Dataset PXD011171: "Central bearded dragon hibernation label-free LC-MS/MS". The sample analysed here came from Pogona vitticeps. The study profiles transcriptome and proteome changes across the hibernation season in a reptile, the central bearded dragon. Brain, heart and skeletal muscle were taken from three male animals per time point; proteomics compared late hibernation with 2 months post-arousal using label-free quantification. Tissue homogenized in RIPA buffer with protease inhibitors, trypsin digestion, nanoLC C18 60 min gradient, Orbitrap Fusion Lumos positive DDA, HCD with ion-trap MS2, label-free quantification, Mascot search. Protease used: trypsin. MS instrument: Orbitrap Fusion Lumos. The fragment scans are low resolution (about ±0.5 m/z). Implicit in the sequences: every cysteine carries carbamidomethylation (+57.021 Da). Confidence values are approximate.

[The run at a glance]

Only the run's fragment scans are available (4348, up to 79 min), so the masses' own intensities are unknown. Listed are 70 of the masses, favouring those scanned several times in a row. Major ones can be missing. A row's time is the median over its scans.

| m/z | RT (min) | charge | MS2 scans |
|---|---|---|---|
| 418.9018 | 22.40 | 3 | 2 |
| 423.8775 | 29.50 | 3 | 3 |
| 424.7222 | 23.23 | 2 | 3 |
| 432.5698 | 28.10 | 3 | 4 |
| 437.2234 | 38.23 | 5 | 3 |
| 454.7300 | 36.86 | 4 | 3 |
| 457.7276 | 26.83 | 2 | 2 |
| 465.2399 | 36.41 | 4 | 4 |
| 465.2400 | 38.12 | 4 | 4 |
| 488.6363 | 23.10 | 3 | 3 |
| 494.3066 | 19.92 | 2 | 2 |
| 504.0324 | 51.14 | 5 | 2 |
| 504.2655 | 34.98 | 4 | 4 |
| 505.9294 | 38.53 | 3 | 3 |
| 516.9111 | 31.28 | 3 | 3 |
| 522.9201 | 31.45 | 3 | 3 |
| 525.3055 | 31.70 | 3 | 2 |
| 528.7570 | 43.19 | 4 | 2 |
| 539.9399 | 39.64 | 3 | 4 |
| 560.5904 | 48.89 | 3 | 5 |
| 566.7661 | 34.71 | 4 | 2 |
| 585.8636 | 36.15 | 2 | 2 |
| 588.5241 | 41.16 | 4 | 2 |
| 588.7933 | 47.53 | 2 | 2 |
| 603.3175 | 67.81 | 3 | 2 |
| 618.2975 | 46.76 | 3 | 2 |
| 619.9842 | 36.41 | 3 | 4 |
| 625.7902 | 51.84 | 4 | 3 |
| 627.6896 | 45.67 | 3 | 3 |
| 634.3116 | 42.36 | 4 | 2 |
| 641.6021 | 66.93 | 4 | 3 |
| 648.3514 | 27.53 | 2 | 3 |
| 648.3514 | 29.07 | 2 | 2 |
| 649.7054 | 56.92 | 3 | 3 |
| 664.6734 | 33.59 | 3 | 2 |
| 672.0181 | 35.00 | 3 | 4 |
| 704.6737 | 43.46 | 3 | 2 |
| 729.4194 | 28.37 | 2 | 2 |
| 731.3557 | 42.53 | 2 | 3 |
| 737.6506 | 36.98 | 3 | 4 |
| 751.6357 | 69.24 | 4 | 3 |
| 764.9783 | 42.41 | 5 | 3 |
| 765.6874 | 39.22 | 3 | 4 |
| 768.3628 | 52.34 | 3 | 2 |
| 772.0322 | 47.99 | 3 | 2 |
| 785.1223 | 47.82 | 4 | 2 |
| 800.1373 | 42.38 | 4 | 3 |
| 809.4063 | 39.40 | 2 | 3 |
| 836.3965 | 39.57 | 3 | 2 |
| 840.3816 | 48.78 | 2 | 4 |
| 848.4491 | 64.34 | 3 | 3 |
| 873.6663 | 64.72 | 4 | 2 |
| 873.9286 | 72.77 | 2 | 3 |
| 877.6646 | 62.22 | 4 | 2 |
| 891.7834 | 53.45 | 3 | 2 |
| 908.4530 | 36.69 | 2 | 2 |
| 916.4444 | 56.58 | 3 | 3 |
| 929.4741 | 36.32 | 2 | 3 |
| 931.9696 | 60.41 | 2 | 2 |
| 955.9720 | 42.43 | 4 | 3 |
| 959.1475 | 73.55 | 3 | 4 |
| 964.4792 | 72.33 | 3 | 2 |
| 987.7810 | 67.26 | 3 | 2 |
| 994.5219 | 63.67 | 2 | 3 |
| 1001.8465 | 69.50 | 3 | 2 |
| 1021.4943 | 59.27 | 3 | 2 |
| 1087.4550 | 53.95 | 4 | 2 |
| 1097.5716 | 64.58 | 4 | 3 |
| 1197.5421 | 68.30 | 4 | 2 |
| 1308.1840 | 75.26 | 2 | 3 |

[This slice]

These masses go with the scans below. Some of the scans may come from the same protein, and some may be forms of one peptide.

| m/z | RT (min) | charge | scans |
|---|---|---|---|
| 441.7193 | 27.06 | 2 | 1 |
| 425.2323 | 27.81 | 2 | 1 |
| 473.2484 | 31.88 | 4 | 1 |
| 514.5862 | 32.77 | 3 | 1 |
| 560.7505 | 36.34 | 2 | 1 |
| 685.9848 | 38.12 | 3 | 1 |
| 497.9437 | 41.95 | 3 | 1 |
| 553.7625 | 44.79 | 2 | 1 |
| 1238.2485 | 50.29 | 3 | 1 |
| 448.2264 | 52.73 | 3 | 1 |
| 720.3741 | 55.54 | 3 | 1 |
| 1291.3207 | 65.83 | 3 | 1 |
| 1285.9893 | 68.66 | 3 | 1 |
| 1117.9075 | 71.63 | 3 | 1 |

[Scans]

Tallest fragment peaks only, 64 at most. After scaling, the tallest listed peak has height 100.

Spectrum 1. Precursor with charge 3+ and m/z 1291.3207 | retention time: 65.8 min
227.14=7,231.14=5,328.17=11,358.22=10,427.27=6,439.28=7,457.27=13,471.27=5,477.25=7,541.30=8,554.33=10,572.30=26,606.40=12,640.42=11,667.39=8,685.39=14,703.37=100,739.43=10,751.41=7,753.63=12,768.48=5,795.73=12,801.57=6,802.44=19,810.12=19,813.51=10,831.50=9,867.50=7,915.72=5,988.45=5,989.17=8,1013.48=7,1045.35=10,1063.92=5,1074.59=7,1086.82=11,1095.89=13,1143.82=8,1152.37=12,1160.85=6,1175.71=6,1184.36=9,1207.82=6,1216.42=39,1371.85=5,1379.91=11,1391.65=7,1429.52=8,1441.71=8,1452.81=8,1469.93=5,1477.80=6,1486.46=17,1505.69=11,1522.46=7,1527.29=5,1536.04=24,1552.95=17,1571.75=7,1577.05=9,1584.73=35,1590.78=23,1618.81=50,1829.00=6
Matched peaks: [(358.22, "y3-H2O"), (477.25, "y4"), (606.40, "b5 or y5"), (685.39, "b6-H2O or y6-H2O"), (703.37, "y6 or b6"), (753.63, "b13++"), (768.48, "b20+++"), (802.44, "y7"), (810.12, "b14++"), (813.51, "b7-H2O"), (831.50, "b7"), (988.45, "b17++"), (1045.35, "b18++"), (1074.59, "b9"), (1086.82, "b19-H2O++"), (1095.89, "b19++"), (1152.37, "b20++"), (1175.71, "b10"), (1216.42, "b21++"), (1379.91, "b24++"), (1391.65, "b12"), (1429.52, "b25++"), (1441.71, "y13"), (1486.46, "b26++"), (1505.69, "b13"), (1536.04, "b27++"), (1590.78, "a14"), (1618.81, "b14"), (1829.00, "b16")]
Proposed sequence: SFNRTPKGWTSENIPIM[+15.9949]ITIQPTEVNVVPETEDL
P(correct): 99%

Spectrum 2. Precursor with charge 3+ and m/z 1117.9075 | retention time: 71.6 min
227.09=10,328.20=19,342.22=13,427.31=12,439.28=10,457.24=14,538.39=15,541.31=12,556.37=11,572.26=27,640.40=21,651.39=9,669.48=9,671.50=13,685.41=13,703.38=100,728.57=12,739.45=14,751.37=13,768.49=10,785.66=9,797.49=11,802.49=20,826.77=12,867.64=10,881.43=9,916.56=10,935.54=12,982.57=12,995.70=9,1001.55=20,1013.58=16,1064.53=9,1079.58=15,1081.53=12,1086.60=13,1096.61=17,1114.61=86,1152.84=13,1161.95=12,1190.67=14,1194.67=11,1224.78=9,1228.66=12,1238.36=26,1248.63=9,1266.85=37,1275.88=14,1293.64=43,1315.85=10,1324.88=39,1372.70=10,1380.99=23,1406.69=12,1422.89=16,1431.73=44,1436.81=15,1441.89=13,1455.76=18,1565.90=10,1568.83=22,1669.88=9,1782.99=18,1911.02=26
Compared with scan 1, this peptide measures about 520.24 Da lighter. The peaks in common include that scan's y7 and y13. Moved by the same mass, divided by the ion's charge: that scan's b17++ to 728.57 (b13++ here), b27++ to 1275.88 (b23++ here).
Matched peaks: [(671.50, "b6"), (685.41, "y6-H2O"), (703.38, "y6"), (728.57, "b13++"), (802.49, "y7"), (995.70, "b18-H2O++"), (1001.55, "b9"), (1086.60, "a10"), (1096.61, "b10-H2O or y10-H2O"), (1114.61, "y10 or b10"), (1194.67, "b11-NH3"), (1266.85, "b23-H2O++"), (1275.88, "b23++"), (1324.88, "b12"), (1441.89, "y13"), (1455.76, "b13"), (1568.83, "b14"), (1669.88, "b15"), (1782.99, "b16"), (1911.02, "b17")]
Proposed sequence: TPKGWTSENIPIMITIQPTEVNVVPETEDL
P(correct): 85%

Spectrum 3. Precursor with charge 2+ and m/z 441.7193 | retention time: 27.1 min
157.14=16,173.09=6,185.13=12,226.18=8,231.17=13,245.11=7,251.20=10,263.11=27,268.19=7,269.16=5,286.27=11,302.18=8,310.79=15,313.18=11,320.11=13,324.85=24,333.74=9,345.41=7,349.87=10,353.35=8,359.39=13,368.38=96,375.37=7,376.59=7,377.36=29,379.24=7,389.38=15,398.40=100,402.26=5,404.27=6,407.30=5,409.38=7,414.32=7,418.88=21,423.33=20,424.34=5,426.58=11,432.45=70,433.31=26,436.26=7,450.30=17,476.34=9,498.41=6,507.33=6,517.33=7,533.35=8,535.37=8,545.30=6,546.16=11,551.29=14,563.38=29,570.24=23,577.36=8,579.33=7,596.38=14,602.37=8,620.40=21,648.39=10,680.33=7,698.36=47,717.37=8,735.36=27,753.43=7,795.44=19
Matched peaks: [(157.14, "a2"), (185.13, "b2"), (245.11, "y2-H2O"), (263.11, "y2"), (302.18, "y3-H2O"), (313.18, "b3"), (320.11, "y3"), (349.87, "y6++"), (368.38, "b7++"), (398.40, "y7++"), (432.45, "precursor-H2O++"), (450.30, "b4"), (535.37, "a5"), (545.30, "b5-H2O"), (563.38, "b5"), (570.24, "y5"), (602.37, "b6-H2O"), (620.40, "b6"), (680.33, "y6-H2O"), (698.36, "y6"), (717.37, "b7-H2O"), (735.36, "b7"), (795.44, "y7")]
Proposed sequence: SPKHLGDE
P(correct): 99%

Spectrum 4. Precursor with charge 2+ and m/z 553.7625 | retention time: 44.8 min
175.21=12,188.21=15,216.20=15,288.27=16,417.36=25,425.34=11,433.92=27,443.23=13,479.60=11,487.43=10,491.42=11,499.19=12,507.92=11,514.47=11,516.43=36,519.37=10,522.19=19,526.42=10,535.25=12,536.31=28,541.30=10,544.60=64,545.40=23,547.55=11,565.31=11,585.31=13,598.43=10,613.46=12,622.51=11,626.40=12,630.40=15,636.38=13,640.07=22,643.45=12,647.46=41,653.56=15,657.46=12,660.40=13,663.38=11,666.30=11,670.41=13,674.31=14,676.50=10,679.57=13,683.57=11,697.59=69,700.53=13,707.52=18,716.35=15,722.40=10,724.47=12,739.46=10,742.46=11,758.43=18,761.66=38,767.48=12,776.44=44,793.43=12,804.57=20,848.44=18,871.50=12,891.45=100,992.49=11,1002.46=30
Matched peaks: [(175.21, "y1"), (188.21, "a2"), (216.20, "b2"), (288.27, "y2"), (417.36, "y3"), (443.23, "b4-NH3"), (516.43, "y4"), (544.60, "precursor-H2O++"), (630.40, "y5-NH3"), (647.46, "y5"), (758.43, "y6-H2O"), (776.44, "y6"), (891.45, "y7"), (992.49, "y8")]
Proposed sequence: NTDEMVELR
P(correct): 99%

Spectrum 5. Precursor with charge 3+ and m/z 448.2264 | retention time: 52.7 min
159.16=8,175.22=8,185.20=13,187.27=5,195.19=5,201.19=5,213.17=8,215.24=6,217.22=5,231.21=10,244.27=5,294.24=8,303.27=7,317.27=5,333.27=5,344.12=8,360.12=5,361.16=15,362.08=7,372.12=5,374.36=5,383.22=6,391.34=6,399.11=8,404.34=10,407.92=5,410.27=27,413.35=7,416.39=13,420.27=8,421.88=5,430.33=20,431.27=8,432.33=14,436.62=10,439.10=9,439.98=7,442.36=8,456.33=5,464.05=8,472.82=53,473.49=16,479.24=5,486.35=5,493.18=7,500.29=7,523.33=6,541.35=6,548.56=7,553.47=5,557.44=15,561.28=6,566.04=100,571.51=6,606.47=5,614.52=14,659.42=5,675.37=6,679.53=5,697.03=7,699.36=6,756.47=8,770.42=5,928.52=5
Matched peaks: [(159.16, "imm. W"), (175.22, "y1"), (185.20, "a2"), (195.19, "b2-H2O"), (213.17, "b2"), (344.12, "y2-NH3"), (361.16, "y2"), (399.11, "b3"), (410.27, "y9+++"), (416.39, "y6++"), (432.33, "y3"), (442.36, "precursor-H2O+++"), (456.33, "b7++"), (472.82, "y7++"), (561.28, "y4"), (566.04, "y8++"), (614.52, "y9++"), (675.37, "y5")]
Proposed sequence: DPWLRNEAWR
P(correct): 99%

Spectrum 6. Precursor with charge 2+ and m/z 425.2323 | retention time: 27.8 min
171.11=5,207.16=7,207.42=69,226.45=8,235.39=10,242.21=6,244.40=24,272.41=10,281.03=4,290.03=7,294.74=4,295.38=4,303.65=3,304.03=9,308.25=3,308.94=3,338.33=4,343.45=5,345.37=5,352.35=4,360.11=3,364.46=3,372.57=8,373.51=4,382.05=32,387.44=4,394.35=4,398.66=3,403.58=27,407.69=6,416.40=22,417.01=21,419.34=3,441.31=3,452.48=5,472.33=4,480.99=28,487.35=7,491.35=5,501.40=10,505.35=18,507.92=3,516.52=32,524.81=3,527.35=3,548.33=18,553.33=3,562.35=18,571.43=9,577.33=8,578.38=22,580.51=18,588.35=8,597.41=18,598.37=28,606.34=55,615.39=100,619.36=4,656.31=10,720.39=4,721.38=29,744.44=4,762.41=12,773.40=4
Matched peaks: [(207.16, "a2"), (308.25, "y5++"), (345.37, "y3"), (382.05, "y6++"), (416.40, "precursor-H2O++"), (487.35, "b4-H2O"), (501.40, "y4"), (505.35, "b4"), (578.38, "a5"), (588.35, "b5-H2O"), (597.41, "y5-H2O"), (598.37, "y5-NH3"), (606.34, "b5"), (615.39, "y5"), (744.44, "y6-H2O"), (762.41, "y6")]
Proposed sequence: SFNRTPK
P(correct): 99%

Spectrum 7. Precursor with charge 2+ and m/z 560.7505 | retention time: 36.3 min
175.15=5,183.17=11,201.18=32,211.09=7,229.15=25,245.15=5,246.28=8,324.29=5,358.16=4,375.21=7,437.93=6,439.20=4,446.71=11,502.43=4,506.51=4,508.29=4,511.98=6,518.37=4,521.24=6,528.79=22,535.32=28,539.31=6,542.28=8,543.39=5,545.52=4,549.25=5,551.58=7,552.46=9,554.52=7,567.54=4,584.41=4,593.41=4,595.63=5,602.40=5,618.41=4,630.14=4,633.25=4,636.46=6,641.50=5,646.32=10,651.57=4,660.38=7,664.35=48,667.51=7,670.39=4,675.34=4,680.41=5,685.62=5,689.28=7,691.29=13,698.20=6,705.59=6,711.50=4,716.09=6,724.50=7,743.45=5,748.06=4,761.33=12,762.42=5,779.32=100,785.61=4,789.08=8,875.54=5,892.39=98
Matched peaks: [(175.15, "y1"), (201.18, "a2"), (211.09, "b2-H2O"), (229.15, "b2"), (246.28, "y2"), (324.29, "b3-H2O"), (358.16, "y3-NH3"), (375.21, "y3"), (439.20, "b4-H2O"), (446.71, "y7++"), (535.32, "y4"), (646.32, "y5-H2O"), (664.35, "y5"), (761.33, "y6-H2O"), (762.42, "y6-H2O 13C"), (779.32, "y6"), (892.39, "y7")]
Proposed sequence: EVLDECEAR
P(correct): 99%

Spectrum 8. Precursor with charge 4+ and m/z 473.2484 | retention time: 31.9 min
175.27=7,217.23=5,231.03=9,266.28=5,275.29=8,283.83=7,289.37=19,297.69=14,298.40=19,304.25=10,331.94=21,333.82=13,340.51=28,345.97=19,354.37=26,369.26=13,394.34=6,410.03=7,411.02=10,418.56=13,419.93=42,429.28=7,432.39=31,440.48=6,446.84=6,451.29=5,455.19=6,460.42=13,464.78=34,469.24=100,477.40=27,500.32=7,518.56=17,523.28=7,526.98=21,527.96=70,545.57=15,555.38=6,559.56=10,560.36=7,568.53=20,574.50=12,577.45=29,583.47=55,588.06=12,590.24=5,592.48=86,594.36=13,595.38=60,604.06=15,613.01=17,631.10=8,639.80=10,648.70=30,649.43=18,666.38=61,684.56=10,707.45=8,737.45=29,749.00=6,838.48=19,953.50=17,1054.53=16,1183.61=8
Matched peaks: none
Proposed sequence: not identified

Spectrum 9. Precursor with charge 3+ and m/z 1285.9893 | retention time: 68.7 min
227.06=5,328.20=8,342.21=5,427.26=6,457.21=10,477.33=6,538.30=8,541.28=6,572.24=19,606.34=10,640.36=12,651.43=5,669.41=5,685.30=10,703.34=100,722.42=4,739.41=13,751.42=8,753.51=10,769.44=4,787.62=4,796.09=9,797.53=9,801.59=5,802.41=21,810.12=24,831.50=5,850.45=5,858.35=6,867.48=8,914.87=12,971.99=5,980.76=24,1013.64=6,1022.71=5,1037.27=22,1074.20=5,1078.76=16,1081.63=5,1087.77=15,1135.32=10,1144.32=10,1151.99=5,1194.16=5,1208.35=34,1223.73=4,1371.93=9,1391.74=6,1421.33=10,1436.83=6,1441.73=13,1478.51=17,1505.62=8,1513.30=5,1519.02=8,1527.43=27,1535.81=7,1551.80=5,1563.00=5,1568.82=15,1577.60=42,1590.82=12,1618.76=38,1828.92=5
Against scan 1, the neutral mass is about 15.99 Da lighter. The peaks in common include scan 1's b13, b13++, b14, b14++, b16, y4, y7 and y13. Moved by the same mass, divided by the ion's charge: scan 1's b17++ to 980.76, b18++ to 1037.27, b19++ to 1087.77, b20++ to 1144.32, b21++ to 1208.35.
Matched peaks: [(477.33, "y4"), (606.34, "b5 or y5"), (685.30, "y6-H2O or b6-H2O"), (703.34, "y6 or b6"), (753.51, "b13++"), (802.41, "y7"), (810.12, "b14++"), (831.50, "b7"), (858.35, "b15++"), (914.87, "b24+++ or b16++"), (980.76, "b17++"), (1037.27, "b18++"), (1078.76, "b19-H2O++"), (1087.77, "b19++"), (1135.32, "b20-H2O++"), (1144.32, "b20++"), (1208.35, "b21++"), (1371.93, "b24++"), (1391.74, "b12"), (1421.33, "b25++"), (1441.73, "y13"), (1478.51, "b26++"), (1505.62, "b13"), (1519.02, "b27-H2O++"), (1551.80, "y14-H2O"), (1577.60, "y28++ or b28++"), (1590.82, "a14"), (1618.76, "b14"), (1828.92, "b16")]
Proposed sequence: SFNRTPKGWTSENIPIMITIQPTEVNVVPETEDL
P(correct): 99%

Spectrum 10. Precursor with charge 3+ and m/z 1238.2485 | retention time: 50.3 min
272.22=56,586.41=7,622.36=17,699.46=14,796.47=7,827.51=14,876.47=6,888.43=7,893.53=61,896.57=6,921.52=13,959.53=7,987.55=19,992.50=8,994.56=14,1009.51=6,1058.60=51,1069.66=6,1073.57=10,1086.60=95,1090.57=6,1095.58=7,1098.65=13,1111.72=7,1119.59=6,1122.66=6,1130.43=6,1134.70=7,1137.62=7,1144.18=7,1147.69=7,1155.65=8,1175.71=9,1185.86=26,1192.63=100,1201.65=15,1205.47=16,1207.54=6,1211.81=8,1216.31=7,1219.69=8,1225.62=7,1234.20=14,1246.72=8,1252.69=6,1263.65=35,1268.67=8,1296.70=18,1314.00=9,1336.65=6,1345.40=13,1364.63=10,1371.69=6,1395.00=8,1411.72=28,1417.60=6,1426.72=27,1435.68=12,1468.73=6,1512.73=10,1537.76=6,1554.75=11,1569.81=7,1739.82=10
Matched peaks: [(272.22, "y2"), (586.41, "b5"), (699.46, "b6 or y6"), (796.47, "y7"), (827.51, "b7"), (876.47, "y8-NH3"), (893.53, "y8"), (959.53, "a8"), (987.55, "b8"), (994.56, "y9"), (1058.60, "a9"), (1086.60, "b9"), (1095.58, "y10"), (1144.18, "b21++"), (1155.65, "a10"), (1175.71, "y11-NH3"), (1192.63, "y11"), (1225.62, "b22++"), (1246.72, "y12-NH3"), (1263.65, "y12"), (1268.67, "a11"), (1296.70, "b11"), (1314.00, "y25++"), (1411.72, "b12"), (1426.72, "y13"), (1512.73, "b13"), (1537.76, "y14-NH3"), (1554.75, "y14"), (1569.81, "b14"), (1739.82, "y16")]
Proposed sequence: NRSEVIQCVPLDTGGM[+15.9949]EAGQQYAPTTPPNTPDPR
P(correct): 99%

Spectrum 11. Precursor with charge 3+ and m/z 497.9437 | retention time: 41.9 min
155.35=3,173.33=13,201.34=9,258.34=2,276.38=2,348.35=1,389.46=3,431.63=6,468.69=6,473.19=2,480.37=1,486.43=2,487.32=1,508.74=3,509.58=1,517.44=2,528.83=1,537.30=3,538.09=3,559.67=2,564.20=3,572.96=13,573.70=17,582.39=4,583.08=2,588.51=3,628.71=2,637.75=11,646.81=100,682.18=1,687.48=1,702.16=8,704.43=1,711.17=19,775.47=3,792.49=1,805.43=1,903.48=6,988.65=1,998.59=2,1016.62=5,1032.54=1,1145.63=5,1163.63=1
Matched peaks: [(173.33, "a2"), (201.34, "b2"), (276.38, "y2"), (348.35, "b3"), (389.46, "y3"), (431.63, "y11+++"), (473.19, "y8++"), (517.44, "y4"), (564.20, "y10-H2O++"), (572.96, "y10++"), (588.51, "y5"), (637.75, "y11-H2O++"), (646.81, "y11++"), (702.16, "y12-H2O++"), (711.17, "y12++")]
Proposed sequence: AEFAERTVAKLEK
P(correct): 99%

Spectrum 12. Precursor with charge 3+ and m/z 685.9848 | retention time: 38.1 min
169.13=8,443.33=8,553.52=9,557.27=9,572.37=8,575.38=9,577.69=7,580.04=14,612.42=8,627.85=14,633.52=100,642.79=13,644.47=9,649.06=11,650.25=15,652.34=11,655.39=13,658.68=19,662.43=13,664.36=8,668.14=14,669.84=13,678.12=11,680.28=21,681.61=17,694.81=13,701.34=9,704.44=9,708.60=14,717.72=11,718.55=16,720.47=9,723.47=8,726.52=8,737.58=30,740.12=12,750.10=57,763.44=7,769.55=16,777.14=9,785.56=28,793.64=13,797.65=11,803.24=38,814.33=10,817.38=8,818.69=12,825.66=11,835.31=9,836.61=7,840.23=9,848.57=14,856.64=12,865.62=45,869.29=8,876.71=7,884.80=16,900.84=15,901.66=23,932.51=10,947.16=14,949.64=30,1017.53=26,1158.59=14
Matched peaks: [(557.27, "y6-H2O"), (575.38, "y6"), (577.69, "y16+++"), (580.04, "y11++"), (633.52, "y18+++"), (655.39, "b7"), (662.43, "y19+++"), (680.28, "precursor-H2O+++"), (701.34, "y13++"), (704.44, "y7"), (750.10, "y14++"), (785.56, "y15++"), (817.38, "y8"), (865.62, "y16++"), (900.84, "y17++"), (932.51, "y9"), (949.64, "y18++"), (1158.59, "y11")]
Proposed sequence: ASPACAPDQPEDLEGSRGAK
P(correct): 99%

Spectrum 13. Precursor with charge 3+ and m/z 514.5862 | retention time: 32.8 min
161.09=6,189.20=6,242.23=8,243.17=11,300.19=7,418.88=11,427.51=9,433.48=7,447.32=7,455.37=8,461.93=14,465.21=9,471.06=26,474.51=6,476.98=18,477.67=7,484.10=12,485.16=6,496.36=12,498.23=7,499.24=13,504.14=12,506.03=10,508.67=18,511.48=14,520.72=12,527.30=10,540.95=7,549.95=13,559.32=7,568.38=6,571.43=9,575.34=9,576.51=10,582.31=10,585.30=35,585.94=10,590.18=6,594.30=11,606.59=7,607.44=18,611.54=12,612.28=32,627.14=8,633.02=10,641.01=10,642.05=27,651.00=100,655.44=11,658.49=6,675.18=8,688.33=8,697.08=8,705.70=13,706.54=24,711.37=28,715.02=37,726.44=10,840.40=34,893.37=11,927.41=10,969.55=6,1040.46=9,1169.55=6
Matched peaks: [(242.23, "b2"), (243.17, "y2-H2O or y6+++"), (418.88, "y7-H2O++"), (471.06, "b12+++ or y12-H2O+++"), (499.24, "b9-H2O++"), (527.30, "y4"), (540.95, "y9-H2O++"), (549.95, "y9++"), (607.44, "y10++"), (651.00, "y11++"), (655.44, "y5"), (688.33, "b6"), (705.70, "b12++ or y12-H2O++"), (715.02, "y12++"), (726.44, "y6"), (969.55, "y8")]
Proposed sequence: LKSDEDQAKHEEL
P(correct): 99%

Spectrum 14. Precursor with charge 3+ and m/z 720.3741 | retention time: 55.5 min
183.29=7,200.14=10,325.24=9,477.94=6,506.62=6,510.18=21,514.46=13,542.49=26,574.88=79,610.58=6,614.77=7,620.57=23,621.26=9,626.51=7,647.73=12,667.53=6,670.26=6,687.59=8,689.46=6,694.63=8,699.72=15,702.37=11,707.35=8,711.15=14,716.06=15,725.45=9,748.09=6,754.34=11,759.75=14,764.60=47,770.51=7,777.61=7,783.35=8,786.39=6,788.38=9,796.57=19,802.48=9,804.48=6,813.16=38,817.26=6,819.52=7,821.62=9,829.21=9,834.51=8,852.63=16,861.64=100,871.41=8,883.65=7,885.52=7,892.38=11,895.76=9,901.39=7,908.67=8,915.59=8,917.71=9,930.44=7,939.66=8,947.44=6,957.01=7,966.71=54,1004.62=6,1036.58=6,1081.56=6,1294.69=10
Matched peaks: [(200.14, "a2"), (325.24, "b3"), (510.18, "y4"), (542.49, "y15+++"), (574.88, "y16+++"), (667.53, "y12++"), (716.06, "y13++"), (754.34, "y6"), (759.75, "b15++"), (764.60, "y14++"), (813.16, "y15++"), (852.63, "y16-H2O++"), (861.64, "y16++"), (917.71, "y17++"), (966.71, "y18++")]
Proposed sequence: NLPLPPPPPPRGGDLMGYDR
P(correct): 99%

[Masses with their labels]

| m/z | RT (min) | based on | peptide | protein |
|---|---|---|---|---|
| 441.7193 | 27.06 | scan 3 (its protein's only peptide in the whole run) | SPKHLGDE | TMEM109 (rests on one peptide) |
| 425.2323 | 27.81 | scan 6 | SFNRTPK | MYOZ2 |
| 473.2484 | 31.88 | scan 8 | unknown | - |
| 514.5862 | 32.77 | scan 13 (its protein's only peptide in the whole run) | LKSDEDQAKHEEL | FKBP10 (rests on one peptide) |
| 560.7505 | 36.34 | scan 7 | EVLDECEAR | UQCRH |
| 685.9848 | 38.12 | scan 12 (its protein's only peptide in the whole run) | ASPACAPDQPEDLEGSRGAK | NRDC (rests on one peptide) |
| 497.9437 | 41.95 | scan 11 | AEFAERTVAKLEK | TPM4 |
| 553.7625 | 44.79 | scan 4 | NTDEMVELR | HNRNPK |
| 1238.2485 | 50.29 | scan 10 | NRSEVIQCVPLDTGGM[+15.9949]EAGQQYAPTTPPNTPDPR | MYOZ2 |
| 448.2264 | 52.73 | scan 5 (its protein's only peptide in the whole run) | DPWLRNEAWR | NDUFB3 (rests on one peptide) |
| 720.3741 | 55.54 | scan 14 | NLPLPPPPPPRGGDLMGYDR | HNRNPK |
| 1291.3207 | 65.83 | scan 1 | SFNRTPKGWTSENIPIM[+15.9949]ITIQPTEVNVVPETEDL | MYOZ2 |
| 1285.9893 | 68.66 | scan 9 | SFNRTPKGWTSENIPIMITIQPTEVNVVPETEDL | MYOZ2 |
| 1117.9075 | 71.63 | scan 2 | TPKGWTSENIPIMITIQPTEVNVVPETEDL | MYOZ2 |

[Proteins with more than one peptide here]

- Scans 1, 2, 6, 9 and 10: 4 peptides of Myozenin-2 (MYOZ2, A0A6J0STT9). These scans cover residues 85-118 and 234-267 of its 267 residues.
- Scans 4 and 14: 2 peptides of Heterogeneous nuclear ribonucleoprotein K (HNRNPK, A0A6J0VAE7). These scans cover residues 35-43 and 277-296 of its 426 residues.